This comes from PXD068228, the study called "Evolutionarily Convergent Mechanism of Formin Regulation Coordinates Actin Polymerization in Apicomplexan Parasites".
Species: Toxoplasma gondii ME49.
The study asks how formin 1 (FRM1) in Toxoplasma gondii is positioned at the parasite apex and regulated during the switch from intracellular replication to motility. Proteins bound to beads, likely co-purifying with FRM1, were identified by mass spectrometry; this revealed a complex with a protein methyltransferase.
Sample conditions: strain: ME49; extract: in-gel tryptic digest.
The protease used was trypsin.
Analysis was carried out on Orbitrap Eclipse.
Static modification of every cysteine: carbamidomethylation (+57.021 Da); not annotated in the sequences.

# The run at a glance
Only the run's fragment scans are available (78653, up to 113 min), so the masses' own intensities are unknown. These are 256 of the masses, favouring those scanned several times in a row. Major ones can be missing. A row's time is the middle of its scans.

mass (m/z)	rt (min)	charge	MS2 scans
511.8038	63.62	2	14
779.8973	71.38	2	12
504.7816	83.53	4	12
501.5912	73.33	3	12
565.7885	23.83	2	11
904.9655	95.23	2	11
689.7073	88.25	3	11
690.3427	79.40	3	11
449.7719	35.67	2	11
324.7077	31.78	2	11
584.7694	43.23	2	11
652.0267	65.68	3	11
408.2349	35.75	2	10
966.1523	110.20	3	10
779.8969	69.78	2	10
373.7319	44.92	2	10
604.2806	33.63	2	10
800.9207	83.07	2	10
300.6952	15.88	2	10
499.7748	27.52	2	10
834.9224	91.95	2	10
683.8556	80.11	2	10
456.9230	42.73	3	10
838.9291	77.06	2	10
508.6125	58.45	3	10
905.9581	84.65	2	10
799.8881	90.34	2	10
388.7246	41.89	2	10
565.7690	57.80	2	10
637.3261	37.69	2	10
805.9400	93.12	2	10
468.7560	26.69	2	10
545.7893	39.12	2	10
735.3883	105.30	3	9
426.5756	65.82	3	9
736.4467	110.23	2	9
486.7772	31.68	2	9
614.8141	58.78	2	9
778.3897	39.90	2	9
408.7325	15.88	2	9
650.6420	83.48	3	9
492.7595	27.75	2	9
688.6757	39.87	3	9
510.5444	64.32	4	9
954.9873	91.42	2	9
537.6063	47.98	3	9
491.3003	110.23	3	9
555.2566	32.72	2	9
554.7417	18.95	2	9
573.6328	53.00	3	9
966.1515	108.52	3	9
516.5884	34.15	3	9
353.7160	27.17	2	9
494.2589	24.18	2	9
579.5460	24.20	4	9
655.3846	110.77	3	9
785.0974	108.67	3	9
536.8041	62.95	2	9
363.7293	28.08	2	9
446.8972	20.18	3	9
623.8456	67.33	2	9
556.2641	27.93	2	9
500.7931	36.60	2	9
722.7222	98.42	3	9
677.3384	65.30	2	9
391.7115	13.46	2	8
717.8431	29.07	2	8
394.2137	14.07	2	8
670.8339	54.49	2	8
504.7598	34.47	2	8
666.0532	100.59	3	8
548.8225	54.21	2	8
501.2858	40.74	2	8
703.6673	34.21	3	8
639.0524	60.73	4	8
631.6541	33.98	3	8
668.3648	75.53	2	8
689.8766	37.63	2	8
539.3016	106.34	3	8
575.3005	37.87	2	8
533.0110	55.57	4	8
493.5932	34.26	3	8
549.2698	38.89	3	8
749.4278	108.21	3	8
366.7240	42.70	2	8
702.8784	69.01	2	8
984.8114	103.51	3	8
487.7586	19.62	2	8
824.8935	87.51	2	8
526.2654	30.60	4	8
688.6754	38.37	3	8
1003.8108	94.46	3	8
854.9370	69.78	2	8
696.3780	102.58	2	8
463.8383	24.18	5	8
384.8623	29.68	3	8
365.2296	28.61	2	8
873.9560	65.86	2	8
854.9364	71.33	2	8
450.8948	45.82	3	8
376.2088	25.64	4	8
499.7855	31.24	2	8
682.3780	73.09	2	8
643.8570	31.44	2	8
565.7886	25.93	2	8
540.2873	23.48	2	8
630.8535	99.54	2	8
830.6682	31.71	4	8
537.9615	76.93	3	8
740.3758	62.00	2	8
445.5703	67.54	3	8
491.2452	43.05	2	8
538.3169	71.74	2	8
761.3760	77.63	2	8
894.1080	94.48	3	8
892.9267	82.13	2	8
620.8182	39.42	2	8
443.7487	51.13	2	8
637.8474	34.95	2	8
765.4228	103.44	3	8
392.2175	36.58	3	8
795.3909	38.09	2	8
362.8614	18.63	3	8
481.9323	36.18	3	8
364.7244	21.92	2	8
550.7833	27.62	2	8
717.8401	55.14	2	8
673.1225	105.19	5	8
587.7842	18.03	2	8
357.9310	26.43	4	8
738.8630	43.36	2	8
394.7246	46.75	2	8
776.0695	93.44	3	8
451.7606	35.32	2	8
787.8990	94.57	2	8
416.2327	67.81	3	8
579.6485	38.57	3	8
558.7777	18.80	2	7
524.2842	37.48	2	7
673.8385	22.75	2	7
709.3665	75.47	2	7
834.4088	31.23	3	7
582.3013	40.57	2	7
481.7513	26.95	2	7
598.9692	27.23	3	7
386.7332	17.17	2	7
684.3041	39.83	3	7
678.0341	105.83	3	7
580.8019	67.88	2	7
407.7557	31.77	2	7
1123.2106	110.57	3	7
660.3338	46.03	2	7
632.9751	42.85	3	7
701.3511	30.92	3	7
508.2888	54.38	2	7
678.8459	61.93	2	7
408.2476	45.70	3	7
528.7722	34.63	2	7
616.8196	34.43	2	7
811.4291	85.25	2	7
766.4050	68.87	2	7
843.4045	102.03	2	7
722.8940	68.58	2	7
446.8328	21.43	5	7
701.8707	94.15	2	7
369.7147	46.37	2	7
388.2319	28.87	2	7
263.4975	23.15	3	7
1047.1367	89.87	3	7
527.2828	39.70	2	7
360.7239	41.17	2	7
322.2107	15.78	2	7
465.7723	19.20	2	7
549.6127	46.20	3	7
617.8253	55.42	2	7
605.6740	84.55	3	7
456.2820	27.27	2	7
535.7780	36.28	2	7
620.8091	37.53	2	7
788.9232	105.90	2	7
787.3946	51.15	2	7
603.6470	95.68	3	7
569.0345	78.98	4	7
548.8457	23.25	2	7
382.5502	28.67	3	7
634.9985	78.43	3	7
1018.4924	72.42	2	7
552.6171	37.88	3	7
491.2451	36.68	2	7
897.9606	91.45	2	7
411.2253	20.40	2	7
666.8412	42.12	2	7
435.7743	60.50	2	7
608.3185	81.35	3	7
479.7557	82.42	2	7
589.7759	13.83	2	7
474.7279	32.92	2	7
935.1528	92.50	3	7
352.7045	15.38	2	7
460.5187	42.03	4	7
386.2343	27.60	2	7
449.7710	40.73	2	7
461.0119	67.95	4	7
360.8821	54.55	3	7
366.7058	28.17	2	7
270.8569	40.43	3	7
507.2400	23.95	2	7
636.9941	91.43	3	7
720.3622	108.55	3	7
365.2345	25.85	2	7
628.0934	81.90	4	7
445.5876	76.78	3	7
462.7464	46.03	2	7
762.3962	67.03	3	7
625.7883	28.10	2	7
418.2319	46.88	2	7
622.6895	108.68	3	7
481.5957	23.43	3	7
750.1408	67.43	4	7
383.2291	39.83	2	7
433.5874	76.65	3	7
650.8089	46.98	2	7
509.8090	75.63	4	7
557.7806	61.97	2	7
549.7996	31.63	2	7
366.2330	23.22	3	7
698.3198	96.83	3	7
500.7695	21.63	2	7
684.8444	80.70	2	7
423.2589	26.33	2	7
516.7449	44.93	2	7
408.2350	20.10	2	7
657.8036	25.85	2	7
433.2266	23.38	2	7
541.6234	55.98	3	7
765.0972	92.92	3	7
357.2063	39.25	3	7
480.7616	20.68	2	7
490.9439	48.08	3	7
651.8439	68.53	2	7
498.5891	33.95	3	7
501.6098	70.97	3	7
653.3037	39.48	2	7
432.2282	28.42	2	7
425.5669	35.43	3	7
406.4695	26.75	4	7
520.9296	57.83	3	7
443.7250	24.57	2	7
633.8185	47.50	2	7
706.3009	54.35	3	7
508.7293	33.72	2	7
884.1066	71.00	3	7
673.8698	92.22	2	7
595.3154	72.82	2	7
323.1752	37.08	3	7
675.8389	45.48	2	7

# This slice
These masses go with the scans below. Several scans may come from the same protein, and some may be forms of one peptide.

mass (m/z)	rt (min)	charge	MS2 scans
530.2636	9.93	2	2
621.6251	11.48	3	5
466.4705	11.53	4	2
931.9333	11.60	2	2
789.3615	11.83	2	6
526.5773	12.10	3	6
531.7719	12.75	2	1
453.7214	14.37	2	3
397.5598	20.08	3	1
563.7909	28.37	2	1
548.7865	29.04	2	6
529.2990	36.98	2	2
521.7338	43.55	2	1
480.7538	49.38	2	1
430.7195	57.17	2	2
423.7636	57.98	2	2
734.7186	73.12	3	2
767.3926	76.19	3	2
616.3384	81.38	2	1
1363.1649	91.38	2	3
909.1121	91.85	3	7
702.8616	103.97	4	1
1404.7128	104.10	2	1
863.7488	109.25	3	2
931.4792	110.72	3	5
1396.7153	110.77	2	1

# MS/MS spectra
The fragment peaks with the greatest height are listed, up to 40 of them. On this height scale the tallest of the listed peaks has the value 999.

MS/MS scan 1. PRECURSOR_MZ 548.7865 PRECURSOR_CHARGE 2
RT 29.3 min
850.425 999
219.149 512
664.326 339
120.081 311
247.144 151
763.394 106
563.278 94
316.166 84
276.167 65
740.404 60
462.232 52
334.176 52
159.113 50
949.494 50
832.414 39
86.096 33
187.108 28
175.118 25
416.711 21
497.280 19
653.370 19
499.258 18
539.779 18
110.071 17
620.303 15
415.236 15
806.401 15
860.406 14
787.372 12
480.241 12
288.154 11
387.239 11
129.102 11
Top candidate: FVSVTTGETR (99%)
Peaks accounted for: immonium F 120.081, internal-VS-CO 159.113, y1 175.118, internal-VS 187.108, a2 219.149, b2 247.144, y2 276.167, internal-SVT 288.154, b3-H2O 316.166, b3 334.176, b4-H2O 415.236, y8-H2O++ 416.711, y4 462.232, p-H2O++ 539.779, y5 563.278, y6 664.326, y7 763.394, y8-H2O 832.414, y8 850.425, y9 949.494

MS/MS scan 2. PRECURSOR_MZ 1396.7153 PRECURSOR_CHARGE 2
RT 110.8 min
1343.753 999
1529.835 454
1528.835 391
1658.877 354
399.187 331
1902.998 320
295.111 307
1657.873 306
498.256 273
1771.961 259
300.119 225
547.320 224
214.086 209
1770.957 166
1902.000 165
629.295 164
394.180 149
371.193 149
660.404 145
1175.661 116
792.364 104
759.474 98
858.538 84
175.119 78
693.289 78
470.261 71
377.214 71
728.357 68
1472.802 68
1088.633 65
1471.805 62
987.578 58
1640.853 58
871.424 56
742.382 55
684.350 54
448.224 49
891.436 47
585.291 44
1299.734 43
Top candidate: FM[Oxidation]VPSDVVMLEGQPASTEVVIGLTTR (99%)
Peaks accounted for: y1 175.119, b2 295.111, internal-PSD 300.119, y3 377.214, b3 394.180, internal-VPSD 399.187, internal-PSDVV 498.256, y5 547.320, internal-PASTEV 585.291, b6-CH4SO 629.295, y6 660.404, b6 693.289, b7-CH4SO 728.357, y7 759.474, b7 792.364, y8 858.538, b8 891.436, y9 987.578, y10 1088.633, y11 1175.661, y13 1343.753, y14 1471.805, y14 isotope 1472.802, y15 1528.835, y15 isotope 1529.835, y16-NH3 1640.853, y16 1657.873, y16 isotope 1658.877, y17 1770.957, y17 isotope 1771.961, y18 1902.000, y18 isotope 1902.998

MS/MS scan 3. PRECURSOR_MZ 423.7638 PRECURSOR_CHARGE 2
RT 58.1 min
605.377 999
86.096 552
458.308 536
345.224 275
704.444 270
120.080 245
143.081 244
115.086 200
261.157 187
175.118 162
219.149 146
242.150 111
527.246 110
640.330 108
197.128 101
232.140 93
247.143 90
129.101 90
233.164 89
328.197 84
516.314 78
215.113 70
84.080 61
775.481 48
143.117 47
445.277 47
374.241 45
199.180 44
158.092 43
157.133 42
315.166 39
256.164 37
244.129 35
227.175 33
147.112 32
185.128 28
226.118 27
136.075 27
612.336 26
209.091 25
Top candidate: AAVFIIGR (99%)
Peaks accounted for: immonium L/I 86.096, a2 115.086, immonium F 120.080, b2 143.081, y1-NH3 158.092, y1 175.118, internal-II-CO 199.180, y2-NH3 215.113, internal-VF-CO 219.149, internal-II 227.175, y2 232.140, b3 242.150, internal-VF 247.143, y3-NH3 328.197, y3 345.224, internal-FII 374.241, y4 458.308, y5 605.377, y6 704.444, y7 775.481

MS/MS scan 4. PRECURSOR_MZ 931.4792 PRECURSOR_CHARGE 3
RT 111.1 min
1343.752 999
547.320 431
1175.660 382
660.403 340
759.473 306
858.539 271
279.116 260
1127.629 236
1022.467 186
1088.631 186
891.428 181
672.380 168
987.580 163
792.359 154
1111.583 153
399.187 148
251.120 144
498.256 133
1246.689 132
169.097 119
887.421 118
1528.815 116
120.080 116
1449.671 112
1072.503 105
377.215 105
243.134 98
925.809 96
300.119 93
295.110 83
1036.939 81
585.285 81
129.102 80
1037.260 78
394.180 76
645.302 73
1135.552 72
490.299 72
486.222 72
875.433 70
Same neutral mass as scan 2, at another charge and at about the same time. Shared peaks include scan 2's y5, y6, y7, y8, y9, y10, y11 and y13.
Top candidate: FM[Oxidation]VPSDVVMLEGQPASTEVVIGLTTR (99%)
Peaks accounted for: immonium F 120.080, internal-PA 169.097, internal-LE 243.134, b2 295.110, internal-PSD 300.119, y3 377.215, b3 394.180, internal-VPSD 399.187, internal-PASTE 486.222, y4 490.299, internal-PSDVV 498.256, y5 547.320, internal-PASTEV 585.285, y6 660.403, y13++ 672.380, y7 759.473, b7 792.359, y8 858.539, b8 891.428, p-NH3+++ 925.809, y9 987.580, b9 1022.467, y10 1088.631, b10 1135.552, y11 1175.660, y12 1246.689, y13 1343.752, b13 1449.671

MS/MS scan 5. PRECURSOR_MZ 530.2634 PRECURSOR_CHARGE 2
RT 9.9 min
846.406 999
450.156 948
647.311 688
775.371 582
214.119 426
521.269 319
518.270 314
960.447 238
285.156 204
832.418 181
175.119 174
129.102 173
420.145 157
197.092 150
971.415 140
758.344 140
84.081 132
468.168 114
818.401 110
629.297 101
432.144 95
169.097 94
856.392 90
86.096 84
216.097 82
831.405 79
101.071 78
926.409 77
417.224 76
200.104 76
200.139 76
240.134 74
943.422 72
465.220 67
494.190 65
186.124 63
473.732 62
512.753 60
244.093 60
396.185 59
Top candidate: VNAQETNQR (99%)
Peaks accounted for: immonium Q 101.071, y1 175.119, a2 186.124, b2-NH3 197.092, internal-AQ 200.104, b2 214.119, internal-TN 216.097, b3 285.156, b4-NH3 396.185, y3 417.224, y4 518.270, y5-H2O 629.297, y5 647.311, y6-NH3 758.344, y6 775.371, y7 846.406, y8-NH3 943.422, y8 960.447

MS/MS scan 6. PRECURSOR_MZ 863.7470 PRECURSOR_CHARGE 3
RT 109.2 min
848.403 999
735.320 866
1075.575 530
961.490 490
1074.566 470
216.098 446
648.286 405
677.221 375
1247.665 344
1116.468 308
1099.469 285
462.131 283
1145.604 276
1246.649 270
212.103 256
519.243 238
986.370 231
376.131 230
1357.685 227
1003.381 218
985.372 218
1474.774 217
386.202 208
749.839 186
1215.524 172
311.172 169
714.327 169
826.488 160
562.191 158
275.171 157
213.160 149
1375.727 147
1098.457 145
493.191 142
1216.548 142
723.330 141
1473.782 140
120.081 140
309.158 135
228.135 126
Top candidate: SQCADDPAGTIVQTALILSEDEQK (99%)
Peaks accounted for: internal-IV 213.160, b2 216.098, internal-VQ 228.135, y2 275.171, b3 376.131, y3-H2O 386.202, internal-CADD 462.131, y4 519.243, b5 562.191, y5 648.286, b6 677.221, y6 735.320, y7 848.403, y8 961.490, b10-H2O 985.372, b10-NH3 986.370, b10 1003.381, y9 1074.566, y9 isotope 1075.575, b11-H2O 1098.457, b11 1116.468, y10 1145.604, b12 1215.524, y11 1246.649, y12-NH3 1357.685, y13 1473.782, y13 isotope 1474.774

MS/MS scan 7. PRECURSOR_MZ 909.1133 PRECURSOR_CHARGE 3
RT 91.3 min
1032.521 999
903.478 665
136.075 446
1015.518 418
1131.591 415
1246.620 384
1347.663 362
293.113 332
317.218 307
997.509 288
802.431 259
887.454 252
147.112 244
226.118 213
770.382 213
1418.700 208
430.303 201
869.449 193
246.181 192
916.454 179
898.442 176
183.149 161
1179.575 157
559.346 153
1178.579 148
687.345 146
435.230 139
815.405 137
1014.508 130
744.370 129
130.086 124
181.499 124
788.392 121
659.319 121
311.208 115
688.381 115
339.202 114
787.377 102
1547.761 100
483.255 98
Top candidate: GAPLGSGGFATVYEATDVETNEELAVK (99%)
Peaks accounted for: y1-NH3 130.086, immonium Y 136.075, y1 147.112, b3 226.118, y2 246.181, internal-YE 293.113, a4 311.208, y3 317.218, b4 339.202, y4 430.303, b6 483.255, y5 559.346, y6 688.381, b9 744.370, y7 802.431, b10 815.405, b11-H2O 898.442, y8 903.478, b11 916.454, b12-H2O 997.509, y9-H2O 1014.508, b12 1015.518, y9 1032.521, y10 1131.591, b13 1178.579, b13 isotope 1179.575, y11 1246.620, y12 1347.663, y13 1418.700

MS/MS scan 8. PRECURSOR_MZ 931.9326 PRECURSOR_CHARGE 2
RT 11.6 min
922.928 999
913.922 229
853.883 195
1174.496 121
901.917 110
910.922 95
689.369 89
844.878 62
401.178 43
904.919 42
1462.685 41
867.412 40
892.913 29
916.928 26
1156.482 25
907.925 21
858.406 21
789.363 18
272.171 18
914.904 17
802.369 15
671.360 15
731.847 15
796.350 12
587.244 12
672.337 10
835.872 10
Top candidate: ERDGEVSGSAADSSSRPR (90%)
Peaks accounted for: y2 272.171, b3 401.178, b5 587.244, y6-H2O 671.360, y6-NH3 672.337, y6 689.369, y15++ 731.847, y16++ 789.363, b16++ 796.350, b17-H2O++ 835.872, b17++ 844.878, y8-NH3 858.406, y17++ 867.412, p-H2O++ 922.928, b12-H2O 1156.482, b12 1174.496, y15 1462.685

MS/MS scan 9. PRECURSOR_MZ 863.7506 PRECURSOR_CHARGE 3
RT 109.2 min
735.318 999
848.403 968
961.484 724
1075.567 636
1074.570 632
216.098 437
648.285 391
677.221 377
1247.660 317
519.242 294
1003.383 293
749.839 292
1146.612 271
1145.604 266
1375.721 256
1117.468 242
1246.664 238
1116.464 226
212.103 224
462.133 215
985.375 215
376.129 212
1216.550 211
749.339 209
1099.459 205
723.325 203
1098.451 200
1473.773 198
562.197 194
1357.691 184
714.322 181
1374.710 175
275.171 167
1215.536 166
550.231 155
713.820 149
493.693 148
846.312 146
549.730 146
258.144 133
Same precursor as scan 6 and at about the same time. The peaks in common include scan 6's y5, y6, y7, y8, y9, y10, y11 and y13.
Top candidate: SQCADDPAGTIVQTALILSEDEQK (99%)
Peaks accounted for: b2 216.098, y2-NH3 258.144, y2 275.171, b3 376.129, internal-CADD 462.133, y4 519.242, b5 562.197, y5 648.285, b6 677.221, y6 735.318, y7 848.403, y8 961.484, b10-H2O 985.375, b10 1003.383, y9 1074.570, y9 isotope 1075.567, b11-H2O 1098.451, b11-H2O isotope 1099.459, b11 1116.464, b11 isotope 1117.468, y10 1145.604, y10 isotope 1146.612, b12 1215.536, y11 1246.664, y11 isotope 1247.660, y12-NH3 1357.691, y12 1374.710, y12 isotope 1375.721, y13 1473.773

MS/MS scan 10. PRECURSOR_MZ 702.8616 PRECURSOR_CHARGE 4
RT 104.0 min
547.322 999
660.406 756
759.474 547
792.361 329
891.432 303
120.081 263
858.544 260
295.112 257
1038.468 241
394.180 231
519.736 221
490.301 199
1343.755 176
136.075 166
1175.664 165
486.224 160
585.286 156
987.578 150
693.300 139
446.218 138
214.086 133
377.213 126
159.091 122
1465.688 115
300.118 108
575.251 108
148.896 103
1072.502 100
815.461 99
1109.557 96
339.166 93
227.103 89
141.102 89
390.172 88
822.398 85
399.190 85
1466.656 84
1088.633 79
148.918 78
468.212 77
Relative to scan 2, the neutral mass is about 16.00 Da heavier. Shared peaks include that scan's y5, y6, y7, y8, y9, y10, y11 and y13.
Top candidate: FM[Oxidation]VPSDVVM[Oxidation]LEGQPASTEVVIGLTTR (99%)
Peaks accounted for: immonium F 120.081, b2 295.112, internal-PSD 300.118, y3 377.213, internal-M[Oxidation]LE 390.172, b3 394.180, internal-VPSD 399.190, internal-PASTE 486.224, y4 490.301, y5 547.322, internal-PASTEV 585.286, y6 660.406, b6 693.300, y7 759.474, b7 792.361, y8 858.544, b8 891.432, y9 987.578, b9 1038.468, y10 1088.633, y11 1175.664, y13 1343.755

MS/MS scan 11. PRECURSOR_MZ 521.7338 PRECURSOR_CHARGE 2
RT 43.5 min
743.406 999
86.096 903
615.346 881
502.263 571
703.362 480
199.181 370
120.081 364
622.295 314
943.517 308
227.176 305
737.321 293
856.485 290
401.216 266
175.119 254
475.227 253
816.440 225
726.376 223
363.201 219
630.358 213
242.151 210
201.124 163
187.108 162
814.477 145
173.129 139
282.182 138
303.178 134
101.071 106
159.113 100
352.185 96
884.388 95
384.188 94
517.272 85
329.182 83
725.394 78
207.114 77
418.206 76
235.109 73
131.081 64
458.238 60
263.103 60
Top candidate: ASFDFGGADR (99%)
Peaks accounted for: immonium F 120.081, a2 131.081, y1 175.119, y4 418.206, y5 475.227, y6 622.295, y7 737.321, y8 884.388
Likely also present: VSIQITPER, 2+, precursor 521.80. Ions: b2 187.108, y3 401.216, y4 502.263, y5 615.346, y6 743.406, y7 856.485, y8 943.517

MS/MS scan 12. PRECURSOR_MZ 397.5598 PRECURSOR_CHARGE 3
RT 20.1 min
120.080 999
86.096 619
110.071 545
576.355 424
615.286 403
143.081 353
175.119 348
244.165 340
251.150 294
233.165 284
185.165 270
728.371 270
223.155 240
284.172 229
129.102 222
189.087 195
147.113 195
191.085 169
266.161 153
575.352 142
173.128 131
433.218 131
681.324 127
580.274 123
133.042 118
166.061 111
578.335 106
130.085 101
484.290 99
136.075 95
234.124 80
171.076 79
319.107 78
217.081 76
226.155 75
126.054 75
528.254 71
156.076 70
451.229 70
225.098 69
Top candidate: LVIHISHTDR (99%)
Peaks accounted for: immonium L/I 86.096, immonium H 110.071, y1 175.119, a2 185.165, y7++ 433.218, y4 528.254, y5 615.286, y6 728.371

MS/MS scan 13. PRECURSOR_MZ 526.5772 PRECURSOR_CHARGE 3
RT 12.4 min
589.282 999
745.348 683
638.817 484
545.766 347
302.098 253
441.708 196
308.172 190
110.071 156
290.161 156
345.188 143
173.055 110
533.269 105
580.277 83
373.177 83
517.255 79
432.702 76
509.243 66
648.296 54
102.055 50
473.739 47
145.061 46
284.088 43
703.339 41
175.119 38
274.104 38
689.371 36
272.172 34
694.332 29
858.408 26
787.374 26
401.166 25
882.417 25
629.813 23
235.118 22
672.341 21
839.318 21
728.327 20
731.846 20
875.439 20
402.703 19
Compared with scan 8, this peptide measures about 285.14 Da lighter. Recurring here: that scan's y2, y6 and y15++. Shifted by that mass: that scan's b5 to 302.098 (b3 here).
Top candidate: DGEVSGSAADSSSRPR (99%)
Peaks accounted for: immonium E 102.055, a2 145.061, b2 173.055, y1 175.119, y2 272.172, a3 274.104, b3-H2O 284.088, b3 302.098, y6++ 345.188, b4 401.166, y7++ 402.703, y9++ 473.739, y10++ 517.255, y11++ 545.766, y12-H2O++ 580.277, y12++ 589.282, y13-H2O++ 629.813, y13++ 638.817, y6-NH3 672.341, y6 689.371, y14-H2O++ 694.332, y14++ 703.339, y15++ 731.846, y7-NH3 787.374, y8-NH3 858.408, y8 875.439

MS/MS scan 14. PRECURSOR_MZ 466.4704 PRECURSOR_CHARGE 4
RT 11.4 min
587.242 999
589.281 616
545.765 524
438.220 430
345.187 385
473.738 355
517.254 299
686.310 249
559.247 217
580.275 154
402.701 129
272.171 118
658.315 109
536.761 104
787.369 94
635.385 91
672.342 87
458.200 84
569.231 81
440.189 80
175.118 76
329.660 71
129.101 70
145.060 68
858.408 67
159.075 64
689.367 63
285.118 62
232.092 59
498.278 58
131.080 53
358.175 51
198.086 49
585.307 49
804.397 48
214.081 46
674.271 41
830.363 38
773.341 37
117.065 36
Same neutral mass as scan 8, at another charge and at about the same time. The peaks in common include scan 8's b5, y2 and y6.
Top candidate: ERDGEVSGSAADSSSRPR (99%)
Peaks accounted for: internal-SG-CO 117.065, internal-SA-CO 131.080, internal-SG 145.060, internal-SA 159.075, y1 175.118, internal-SGS-H2O 214.081, internal-SGS 232.092, y2 272.171, b5-H2O++ 285.118, y6++ 345.187, y7++ 402.701, y8++ 438.220, b4-H2O 440.189, b4 458.200, y9++ 473.738, y4-NH3 498.278, y10++ 517.254, y11-H2O++ 536.761, y11++ 545.765, a5 559.247, b5-H2O 569.231, y12-H2O++ 580.275, y5-NH3 585.307, b5 587.242, y12++ 589.281, a6 658.315, y6-NH3 672.342, b6 686.310, y6 689.367, b7 773.341, y7-NH3 787.369, y7 804.397, b8 830.363, y8-NH3 858.408

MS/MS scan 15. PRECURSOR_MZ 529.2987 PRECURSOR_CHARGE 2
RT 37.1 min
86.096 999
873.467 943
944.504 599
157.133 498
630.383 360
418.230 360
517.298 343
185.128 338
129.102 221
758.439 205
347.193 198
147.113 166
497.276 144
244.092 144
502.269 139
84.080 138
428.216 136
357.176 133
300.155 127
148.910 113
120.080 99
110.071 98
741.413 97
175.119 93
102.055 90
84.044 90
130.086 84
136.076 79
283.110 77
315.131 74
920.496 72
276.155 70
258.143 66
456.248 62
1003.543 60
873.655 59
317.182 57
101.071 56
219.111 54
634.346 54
Top candidate: LADQLVAAEK (99%)
Peaks accounted for: immonium E-H2O 84.044, immonium K-NH3 84.080, immonium L/I 86.096, immonium Q 101.071, immonium E 102.055, y1-H2O 129.102, y1-NH3 130.086, y1 147.113, a2 157.133, b2 185.128, internal-DQ 244.092, y2-H2O 258.143, y2 276.155, b3 300.155, internal-ADQ 315.131, y3 347.193, internal-DQL 357.176, y4 418.230, b4 428.216, internal-DQLV 456.248, y5 517.298, y6 630.383, y7-NH3 741.413, y7 758.439, y8 873.467, y9 944.504

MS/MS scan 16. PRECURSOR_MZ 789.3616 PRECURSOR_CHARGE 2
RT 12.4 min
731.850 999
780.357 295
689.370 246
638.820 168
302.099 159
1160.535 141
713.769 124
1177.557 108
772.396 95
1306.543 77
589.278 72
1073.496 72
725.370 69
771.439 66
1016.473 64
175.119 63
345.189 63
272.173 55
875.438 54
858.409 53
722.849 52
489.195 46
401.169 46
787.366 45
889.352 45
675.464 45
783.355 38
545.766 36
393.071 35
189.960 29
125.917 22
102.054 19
Same neutral mass as scan 13, in a different charge state and at about the same time. The peaks in common include scan 13's y1, y2, y6, y8, y11++, y12++, y13++ and y15++.
Top candidate: DGEVSGSAADSSSRPR (99%)
Peaks accounted for: immonium E 102.054, y1 175.119, y2 272.173, b3 302.099, b4 401.169, y11++ 545.766, y12++ 589.278, y13++ 638.820, y6 689.370, y15-H2O++ 722.849, y15++ 731.850, p-H2O++ 780.357, y7-NH3 787.366, y8-NH3 858.409, y8 875.438, b10 889.352, y10-NH3 1016.473, y11-NH3 1073.496, y12-NH3 1160.535, y12 1177.557, b14 1306.543

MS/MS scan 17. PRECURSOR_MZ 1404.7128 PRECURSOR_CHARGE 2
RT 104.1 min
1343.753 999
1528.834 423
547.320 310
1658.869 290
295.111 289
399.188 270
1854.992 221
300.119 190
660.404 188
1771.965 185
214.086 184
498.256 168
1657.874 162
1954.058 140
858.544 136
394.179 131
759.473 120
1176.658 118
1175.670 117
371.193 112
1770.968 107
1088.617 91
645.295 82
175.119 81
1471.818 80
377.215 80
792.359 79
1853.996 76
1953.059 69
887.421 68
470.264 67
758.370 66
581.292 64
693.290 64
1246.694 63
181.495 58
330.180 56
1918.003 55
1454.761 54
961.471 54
The same neutral mass as scan 10, in a different charge state and at about the same time. Shared peaks include scan 10's b7, y3, y5, y6, y7, y8, y11 and y13.
Top candidate: FM[Oxidation]VPSDVVM[Oxidation]LEGQPASTEVVIGLTTR (99%)
Peaks accounted for: y1 175.119, b2 295.111, internal-PSD 300.119, b3-CH4SO 330.180, y3 377.215, b3 394.179, internal-VPSD 399.188, internal-PSDVV 498.256, y5 547.320, internal-PSDVVM[Oxidation] 645.295, y6 660.404, b6 693.290, y7 759.473, b7 792.359, y8 858.544, y11 1175.670, y12 1246.694, y13 1343.753, y14 1471.818, y15 1528.834, y16 1657.874, y16 isotope 1658.869, y17 1770.968, y17 isotope 1771.965, y18-CH4SO 1853.996, y18 1918.003, y19-CH4SO 1953.059, y19-CH4SO isotope 1954.058

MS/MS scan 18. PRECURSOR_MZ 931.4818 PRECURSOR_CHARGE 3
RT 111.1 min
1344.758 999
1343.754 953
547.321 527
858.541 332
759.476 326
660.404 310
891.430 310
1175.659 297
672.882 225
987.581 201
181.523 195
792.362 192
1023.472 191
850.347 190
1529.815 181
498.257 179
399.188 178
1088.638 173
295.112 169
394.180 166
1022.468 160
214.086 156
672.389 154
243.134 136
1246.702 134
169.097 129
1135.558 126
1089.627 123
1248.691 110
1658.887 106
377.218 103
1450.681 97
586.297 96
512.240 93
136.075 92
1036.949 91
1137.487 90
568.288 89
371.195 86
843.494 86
The same neutral mass as scan 2, at another charge and at about the same time. The peaks in common include that scan's y5, y6, y7, y8, y9, y10, y11 and y13.
Top candidate: FM[Oxidation]VPSDVVMLEGQPASTEVVIGLTTR (99%)
Peaks accounted for: internal-PA 169.097, internal-LE 243.134, b2 295.112, y3 377.218, b3 394.180, internal-VPSD 399.188, internal-PSDVV 498.257, y5 547.321, y6 660.404, y7 759.476, b7 792.362, y8 858.541, b8 891.430, y9 987.581, b9 1022.468, b9 isotope 1023.472, y10 1088.638, b10 1135.558, y11 1175.659, y12 1246.702, y13 1343.754, y13 isotope 1344.758

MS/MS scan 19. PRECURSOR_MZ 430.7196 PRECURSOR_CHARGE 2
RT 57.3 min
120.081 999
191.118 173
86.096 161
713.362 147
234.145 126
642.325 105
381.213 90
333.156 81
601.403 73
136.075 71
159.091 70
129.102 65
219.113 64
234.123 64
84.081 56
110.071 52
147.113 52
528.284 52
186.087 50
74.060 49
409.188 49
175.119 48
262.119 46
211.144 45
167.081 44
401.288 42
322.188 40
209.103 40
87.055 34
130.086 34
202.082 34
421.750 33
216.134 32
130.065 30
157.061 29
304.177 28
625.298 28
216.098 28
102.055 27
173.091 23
Top candidate: FANFFSK (99%)
Peaks accounted for: immonium K-NH3 84.081, immonium N 87.055, immonium F 120.081, y1-H2O 129.102, y1-NH3 130.086, y1 147.113, internal-AN 186.087, a2 191.118, y2-H2O 216.134, b2 219.113, internal-NF-CO 234.123, y2 234.145, internal-NF 262.119, b3 333.156, y3 381.213, internal-NFF 409.188, y4 528.284, y5-NH3 625.298, y5 642.325, y6 713.362

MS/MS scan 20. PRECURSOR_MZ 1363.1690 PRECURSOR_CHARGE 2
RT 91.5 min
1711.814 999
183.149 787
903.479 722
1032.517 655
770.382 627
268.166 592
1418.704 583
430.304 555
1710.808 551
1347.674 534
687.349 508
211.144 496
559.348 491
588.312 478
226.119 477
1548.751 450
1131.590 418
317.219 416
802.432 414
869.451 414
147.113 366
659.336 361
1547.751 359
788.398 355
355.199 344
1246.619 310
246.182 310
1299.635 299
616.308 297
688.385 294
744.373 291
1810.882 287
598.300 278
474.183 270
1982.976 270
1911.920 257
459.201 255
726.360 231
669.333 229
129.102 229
The same neutral mass as scan 7, in a different charge state and at about the same time. Shared peaks include that scan's y6, y7, y8, y9, y10, y11, y12 and y13.
Top candidate: GAPLGSGGFATVYEATDVETNEELAVK (99%)
Peaks accounted for: y1-H2O 129.102, y1 147.113, internal-PL-CO 183.149, internal-PL 211.144, b3 226.119, y2 246.182, internal-PLG 268.166, y3 317.219, internal-PLGS 355.199, y4 430.304, internal-ETNE 474.183, y5 559.348, y6 688.385, b9-H2O 726.360, b9 744.373, y7 802.432, y8 903.479, y9 1032.517, y10 1131.590, y11 1246.619, y12 1347.674, y13 1418.704, y14 1547.751, y14 isotope 1548.751, y15 1710.808, y15 isotope 1711.814

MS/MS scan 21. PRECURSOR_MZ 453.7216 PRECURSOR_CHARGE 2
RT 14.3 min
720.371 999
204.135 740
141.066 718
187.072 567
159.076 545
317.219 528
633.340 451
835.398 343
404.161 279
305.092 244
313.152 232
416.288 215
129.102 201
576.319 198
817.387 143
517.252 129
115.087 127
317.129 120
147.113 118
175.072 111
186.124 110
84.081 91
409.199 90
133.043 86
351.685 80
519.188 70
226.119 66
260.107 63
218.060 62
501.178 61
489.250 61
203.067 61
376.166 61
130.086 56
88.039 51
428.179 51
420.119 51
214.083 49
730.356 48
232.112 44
Top candidate: ADSGCVIGK (99%)
Peaks accounted for: immonium K-NH3 84.081, immonium D 88.039, y1-H2O 129.102, y1-NH3 130.086, immonium C(cam) 133.043, y1 147.113, a2 159.076, internal-DS-CO 175.072, y2-H2O 186.124, b2 187.072, internal-DS 203.067, y2 204.135, internal-GC 218.060, internal-CV-CO 232.112, internal-CV 260.107, internal-SGC 305.092, internal-GCV 317.129, y3 317.219, y7-H2O++ 351.685, internal-SGCV 404.161, y8-H2O++ 409.199, y4 416.288, internal-DSGC 420.119, y5 576.319, y6 633.340, y7 720.371, y8-H2O 817.387, y8 835.398

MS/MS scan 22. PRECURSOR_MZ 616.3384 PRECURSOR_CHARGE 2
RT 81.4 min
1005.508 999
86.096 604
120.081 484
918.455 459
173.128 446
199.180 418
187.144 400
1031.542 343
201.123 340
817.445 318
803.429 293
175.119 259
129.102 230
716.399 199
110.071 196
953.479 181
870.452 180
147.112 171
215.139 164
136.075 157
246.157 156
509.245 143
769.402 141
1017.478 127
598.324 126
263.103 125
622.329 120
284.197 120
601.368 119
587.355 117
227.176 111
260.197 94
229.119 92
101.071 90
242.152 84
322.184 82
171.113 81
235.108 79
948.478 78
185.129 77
Top candidate: LIGMTELIDAR (99%)
Peaks accounted for: immonium L/I 86.096, y1 175.119, a2 199.180, b2 227.176, y2 246.157, b3 284.197, y5 587.355, y6 716.399, y7 817.445, y8 948.478, y9 1005.508

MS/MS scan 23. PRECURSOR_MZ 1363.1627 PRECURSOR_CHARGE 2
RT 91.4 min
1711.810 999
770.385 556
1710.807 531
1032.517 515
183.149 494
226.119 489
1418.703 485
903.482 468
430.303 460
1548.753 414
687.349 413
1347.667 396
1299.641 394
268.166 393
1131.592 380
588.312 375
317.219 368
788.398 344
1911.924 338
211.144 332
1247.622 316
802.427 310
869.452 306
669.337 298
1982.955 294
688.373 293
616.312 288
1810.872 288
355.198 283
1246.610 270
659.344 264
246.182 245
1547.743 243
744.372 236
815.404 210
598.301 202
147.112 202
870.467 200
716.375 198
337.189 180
Same neutral mass as scan 7, at another charge and at about the same time. Shared peaks include that scan's y4, y7, y8, y9, y10, y11, y12 and y13.
Top candidate: GAPLGSGGFATVYEATDVETNEELAVK (98%)
Peaks accounted for: y1 147.112, internal-PL-CO 183.149, internal-PL 211.144, b3 226.119, y2 246.182, internal-PLG 268.166, y3 317.219, internal-PLGS 355.198, y4 430.303, a9 716.375, b9 744.372, y7 802.427, b10 815.404, y8 903.482, y9 1032.517, y10 1131.592, y11 1246.610, y11 isotope 1247.622, y12 1347.667, y13 1418.703, y14 1547.743, y14 isotope 1548.753, y15 1710.807, y15 isotope 1711.810

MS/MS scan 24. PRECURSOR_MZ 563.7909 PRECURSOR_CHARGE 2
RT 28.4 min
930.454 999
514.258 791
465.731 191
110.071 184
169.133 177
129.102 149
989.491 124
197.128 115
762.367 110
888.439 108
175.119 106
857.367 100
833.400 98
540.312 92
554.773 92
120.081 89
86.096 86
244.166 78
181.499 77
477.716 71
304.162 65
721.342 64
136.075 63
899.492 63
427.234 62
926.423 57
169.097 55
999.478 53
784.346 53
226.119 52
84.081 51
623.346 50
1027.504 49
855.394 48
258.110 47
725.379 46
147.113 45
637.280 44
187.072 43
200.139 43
Top candidate: VPPASELEER (99%)
Peaks accounted for: immonium L/I 86.096, internal-PA 169.097, a2 169.133, y1 175.119, b2 197.128, y2 304.162, y8++ 465.731, y9++ 514.258, y6 762.367, y7 833.400, y8 930.454, y9 1027.504

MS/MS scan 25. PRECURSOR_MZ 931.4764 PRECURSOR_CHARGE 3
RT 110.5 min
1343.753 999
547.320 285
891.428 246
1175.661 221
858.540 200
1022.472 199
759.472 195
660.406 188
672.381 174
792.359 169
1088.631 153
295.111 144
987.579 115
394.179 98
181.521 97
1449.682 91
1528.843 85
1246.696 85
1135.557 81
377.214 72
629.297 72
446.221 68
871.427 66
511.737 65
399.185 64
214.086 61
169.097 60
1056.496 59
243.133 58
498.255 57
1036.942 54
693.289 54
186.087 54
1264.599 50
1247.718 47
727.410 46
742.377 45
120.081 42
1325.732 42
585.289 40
Same precursor as scan 4. The peaks in common include scan 4's y7, y8, y9, y10, y11, y12, y13 and y13++.
Top candidate: FM[Oxidation]VPSDVVMLEGQPASTEVVIGLTTR (99%)
Peaks accounted for: immonium F 120.081, internal-PA 169.097, internal-GQ 186.087, internal-LE 243.133, b2 295.111, y3 377.214, b3 394.179, internal-VPSD 399.185, internal-PSDVV 498.255, y5 547.320, internal-PASTEV 585.289, b6-CH4SO 629.297, y6 660.406, y13++ 672.381, b6 693.289, y14-H2O++ 727.410, y7 759.472, b7 792.359, y8 858.540, b8 891.428, y9 987.579, b9 1022.472, y10 1088.631, b10 1135.557, y11 1175.661, y12 1246.696, b11 1264.599, y13-H2O 1325.732, y13 1343.753, b13 1449.682, y15 1528.843

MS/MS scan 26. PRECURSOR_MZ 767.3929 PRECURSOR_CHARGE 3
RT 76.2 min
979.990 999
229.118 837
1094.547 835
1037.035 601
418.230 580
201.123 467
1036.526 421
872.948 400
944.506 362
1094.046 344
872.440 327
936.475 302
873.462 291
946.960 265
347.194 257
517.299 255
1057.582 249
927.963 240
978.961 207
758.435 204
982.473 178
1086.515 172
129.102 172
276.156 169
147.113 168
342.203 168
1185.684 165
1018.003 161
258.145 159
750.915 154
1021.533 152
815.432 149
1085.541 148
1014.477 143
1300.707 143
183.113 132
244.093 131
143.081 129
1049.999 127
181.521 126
Compared with scan 15, this peptide measures about 1242.57 Da heavier. Shared peaks include that scan's y1, y2, y3, y4, y5, y7, y8 and y9.
Top candidate: IDLSQDEAQDKLADQLVAAEK (99%)
Peaks accounted for: y1-H2O 129.102, internal-AA 143.081, y1 147.113, a2 201.123, b2 229.118, internal-QD 244.093, y2-H2O 258.145, y2 276.156, b3 342.203, y3 347.194, y4 418.230, y5 517.299, y7 758.435, y16++ 872.440, y16++ isotope 872.948, y8 873.462, y17-NH3++ 927.963, y17++ 936.475, y9 944.506, y18++ 979.990, y19++ 1036.526, y19++ isotope 1037.035, y10 1057.582, y20-NH3++ 1085.541, y20++ 1094.046, y20++ isotope 1094.547, y11 1185.684, y12 1300.707

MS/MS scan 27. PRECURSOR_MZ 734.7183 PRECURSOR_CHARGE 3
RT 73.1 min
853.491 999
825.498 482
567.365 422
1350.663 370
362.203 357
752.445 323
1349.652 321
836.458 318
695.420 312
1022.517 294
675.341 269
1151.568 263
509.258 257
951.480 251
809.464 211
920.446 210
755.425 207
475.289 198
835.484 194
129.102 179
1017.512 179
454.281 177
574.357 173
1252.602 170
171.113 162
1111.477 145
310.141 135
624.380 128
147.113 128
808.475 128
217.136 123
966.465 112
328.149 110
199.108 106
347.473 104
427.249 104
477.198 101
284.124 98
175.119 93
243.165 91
Top candidate: RPSLLQGTPTEADDFVISQK (99%)
Peaks accounted for: y1-H2O 129.102, y1 147.113, internal-TP-CO 171.113, internal-TP 199.108, internal-PTE-H2O 310.141, internal-PTE 328.149, y3 362.203, b8++ 427.249, b4 454.281, y4 475.289, internal-DDFV 477.198, b5 567.365, y5 574.357, y12++ 675.341, b6 695.420, b7 752.445, a8 825.498, b8-H2O 835.484, y7 836.458, b8 853.491, y8 951.480, y9 1022.517, y10 1151.568, y11 1252.602, y12 1349.652, y12 isotope 1350.663

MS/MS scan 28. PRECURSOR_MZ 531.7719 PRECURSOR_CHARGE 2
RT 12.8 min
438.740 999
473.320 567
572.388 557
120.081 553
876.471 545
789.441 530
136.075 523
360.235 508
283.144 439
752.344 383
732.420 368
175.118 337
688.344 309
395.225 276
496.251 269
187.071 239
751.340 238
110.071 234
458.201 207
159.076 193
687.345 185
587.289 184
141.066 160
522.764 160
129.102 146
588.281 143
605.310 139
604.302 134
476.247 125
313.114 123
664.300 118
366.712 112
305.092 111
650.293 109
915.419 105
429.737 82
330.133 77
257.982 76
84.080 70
Compared with scan 21, the neutral mass is about 156.10 Da heavier. The peaks in common include scan 21's b2. Shifted by that mass: scan 21's y2 to 360.235 (y3 here), y3 to 473.320 (y4 here), y4 to 572.388 (y5 here), y5 to 732.420 (y6 here), y6 to 789.441 (y7 here).
Top candidate: ADSGCVIGKR (99%)
Peaks accounted for: immonium K-NH3 84.080, a2 159.076, y1 175.118, b2 187.071, internal-SGC 305.092, b4-H2O 313.114, y3 360.235, y6++ 366.712, y7++ 395.225, y8-H2O++ 429.737, y8++ 438.740, y4 473.320, y9++ 496.251, p-H2O++ 522.764, y5 572.388, y6 732.420, y7 789.441, y8 876.471

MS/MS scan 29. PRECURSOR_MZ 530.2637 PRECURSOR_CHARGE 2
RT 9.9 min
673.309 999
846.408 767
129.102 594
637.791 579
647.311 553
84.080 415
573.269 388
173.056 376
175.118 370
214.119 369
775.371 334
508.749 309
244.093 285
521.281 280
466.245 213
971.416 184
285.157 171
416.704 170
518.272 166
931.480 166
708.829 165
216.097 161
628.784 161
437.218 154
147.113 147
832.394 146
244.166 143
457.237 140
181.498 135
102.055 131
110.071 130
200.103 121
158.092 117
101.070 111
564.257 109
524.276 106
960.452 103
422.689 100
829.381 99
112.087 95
Same precursor as scan 5 and at about the same time. The peaks in common include that scan's b2, b3, y1, y4, y5, y6, y7 and y8.
Top candidate: VNAQETNQR (99%)
Peaks accounted for: immonium Q 101.070, immonium E 102.055, immonium R-NH3 112.087, y1-NH3 158.092, y1 175.118, b2 214.119, b3 285.157, y4 518.272, y5 647.311, y6 775.371, y7-NH3 829.381, y7 846.408, y8 960.452

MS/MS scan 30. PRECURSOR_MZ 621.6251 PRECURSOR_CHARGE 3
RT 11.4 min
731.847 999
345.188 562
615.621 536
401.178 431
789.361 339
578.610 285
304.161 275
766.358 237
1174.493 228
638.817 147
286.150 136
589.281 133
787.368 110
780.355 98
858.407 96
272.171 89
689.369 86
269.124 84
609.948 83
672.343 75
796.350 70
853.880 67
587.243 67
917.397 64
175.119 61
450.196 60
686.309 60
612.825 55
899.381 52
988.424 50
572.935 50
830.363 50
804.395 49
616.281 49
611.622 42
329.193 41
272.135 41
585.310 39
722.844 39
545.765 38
The same neutral mass as scan 14, in a different charge state and at about the same time. Shared peaks include scan 14's b8, y1, y2, y6, y6++, y7, y11++ and y12++.
Top candidate: ERDGEVSGSAADSSSRPR (99%)
Peaks accounted for: y1 175.119, b2-NH3 269.124, internal-RD 272.135, y2 272.171, b2 286.150, y6++ 345.188, b3 401.178, b9-H2O++ 450.196, y11++ 545.765, y17+++ 578.610, y5-NH3 585.310, b5 587.243, y12++ 589.281, p-H2O+++ 615.621, y13++ 638.817, y6-NH3 672.343, b6 686.309, y6 689.369, y15-H2O++ 722.844, y15++ 731.847, y16-H2O++ 780.355, y7-NH3 787.368, y16++ 789.361, b16++ 796.350, y7 804.395, b8 830.363, y8-NH3 858.407, b9-H2O 899.381, b9 917.397, b10 988.424, b12 1174.493

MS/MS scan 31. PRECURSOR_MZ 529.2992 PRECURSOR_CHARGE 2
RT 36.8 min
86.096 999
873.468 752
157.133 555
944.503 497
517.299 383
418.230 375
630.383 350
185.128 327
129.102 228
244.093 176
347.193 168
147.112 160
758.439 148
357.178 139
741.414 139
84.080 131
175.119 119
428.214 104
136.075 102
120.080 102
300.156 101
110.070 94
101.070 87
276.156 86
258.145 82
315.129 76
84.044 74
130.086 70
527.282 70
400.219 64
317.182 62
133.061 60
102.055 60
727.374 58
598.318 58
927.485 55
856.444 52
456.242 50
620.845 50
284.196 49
The same precursor as scan 15 and at about the same time. Recurring here: that scan's y2, y3, y4, y5, y6, y7, y8 and y9.
Top candidate: LADQLVAAEK (99%)
Peaks accounted for: immonium E-H2O 84.044, immonium K-NH3 84.080, immonium L/I 86.096, immonium Q 101.070, immonium E 102.055, y1-H2O 129.102, y1-NH3 130.086, y1 147.112, a2 157.133, b2 185.128, internal-DQ 244.093, y2-H2O 258.145, y2 276.156, internal-LVA 284.196, b3 300.156, internal-ADQ 315.129, y3 347.193, internal-DQL 357.178, y4-H2O 400.219, y4 418.230, b4 428.214, internal-DQLV 456.242, y5 517.299, y6 630.383, y7-NH3 741.414, y7 758.439, y8-NH3 856.444, y8 873.468, y9-NH3 927.485, y9 944.503

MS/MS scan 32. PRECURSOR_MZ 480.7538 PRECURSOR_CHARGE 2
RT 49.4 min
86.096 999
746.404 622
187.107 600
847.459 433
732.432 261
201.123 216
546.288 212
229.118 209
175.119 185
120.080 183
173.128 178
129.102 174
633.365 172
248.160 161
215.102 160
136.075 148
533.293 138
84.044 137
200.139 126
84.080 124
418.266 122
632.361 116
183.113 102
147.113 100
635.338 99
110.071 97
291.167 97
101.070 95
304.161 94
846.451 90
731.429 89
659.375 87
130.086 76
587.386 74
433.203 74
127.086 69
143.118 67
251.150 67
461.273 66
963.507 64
Top candidate: DVSLLEER (99%)
Peaks accounted for: immonium E-H2O 84.044, immonium L/I 86.096, internal-SL-CO 173.128, y1 175.119, internal-SL-H2O 183.113, a2 187.107, internal-SL 201.123, b2 215.102, y2 304.161, y3 433.203, y4 546.288, y5 659.375, y6 746.404
Likely also present: IDVVDGITK, 2+, precursor 480.27. Ions: y1 147.113, b2 229.118, y2 248.160, y4 418.266, y5 533.293, y6 632.361, y7 731.429, y8 846.451

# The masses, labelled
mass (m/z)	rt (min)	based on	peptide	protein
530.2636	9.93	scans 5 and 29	VNAQETNQR	ROP18
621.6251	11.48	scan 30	ERDGEVSGSAADSSSRPR	ROP18
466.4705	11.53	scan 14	ERDGEVSGSAADSSSRPR	ROP18
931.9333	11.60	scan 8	ERDGEVSGSAADSSSRPR	ROP18
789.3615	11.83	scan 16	DGEVSGSAADSSSRPR	ROP18
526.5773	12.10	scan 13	DGEVSGSAADSSSRPR	ROP18
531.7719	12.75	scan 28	ADSGCVIGKR	ROP18
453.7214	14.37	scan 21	ADSGCVIGK	ROP18
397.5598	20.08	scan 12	LVIHISHTDR	Uncharacterized protein (S8GBP5)
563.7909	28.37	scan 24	VPPASELEER	Uncharacterized protein (S8GBP5)
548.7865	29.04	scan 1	FVSVTTGETR	ROP18
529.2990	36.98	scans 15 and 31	LADQLVAAEK	Uncharacterized protein (S8GBP5)
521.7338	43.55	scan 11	ASFDFGGADR	Uncharacterized protein (S8GBP5)
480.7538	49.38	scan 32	DVSLLEER	ROP18
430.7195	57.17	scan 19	FANFFSK	Uncharacterized protein (S8GBP5)
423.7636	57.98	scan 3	AAVFIIGR	Uncharacterized protein (S8GBP5)
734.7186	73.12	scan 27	RPSLLQGTPTEADDFVISQK	Uncharacterized protein (S8GBP5)
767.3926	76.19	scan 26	IDLSQDEAQDKLADQLVAAEK	Uncharacterized protein (S8GBP5)
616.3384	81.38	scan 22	LIGMTELIDAR	Uncharacterized protein (S8GBP5)
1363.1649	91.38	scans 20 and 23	GAPLGSGGFATVYEATDVETNEELAVK	ROP18
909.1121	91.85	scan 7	GAPLGSGGFATVYEATDVETNEELAVK	ROP18
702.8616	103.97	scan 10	FM[Oxidation]VPSDVVM[Oxidation]LEGQPASTEVVIGLTTR	ROP18
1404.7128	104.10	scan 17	FM[Oxidation]VPSDVVM[Oxidation]LEGQPASTEVVIGLTTR	ROP18
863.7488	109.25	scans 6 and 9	SQCADDPAGTIVQTALILSEDEQK	Uncharacterized protein (S8GBP5)
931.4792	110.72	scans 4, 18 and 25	FM[Oxidation]VPSDVVMLEGQPASTEVVIGLTTR	ROP18
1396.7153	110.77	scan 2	FM[Oxidation]VPSDVVMLEGQPASTEVVIGLTTR	ROP18

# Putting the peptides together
- Scans 1, 2, 4, 5, 7, 8, 10, 13, 14, 16, 17, 18, 20, 21, 23, 25, 28, 29, 30 and 32: 9 peptides of Serine/threonine-protein kinase ROP18 (ROP18, Q2PAY2). These scans cover residues 92-99, 104-112, 127-144, 194-203, 241-250, 255-281 and 322-347 of its 554 residues.
- Scans 3, 6, 9, 11, 12, 15, 19, 22, 24, 26, 27 and 31: 10 peptides of Uncharacterized protein (TGME49_257300, S8GBP5). These scans cover residues 24-43, 77-86, 156-163, 487-531, 543-552, 557-563, 650-660 and 716-725 of its 1152 residues.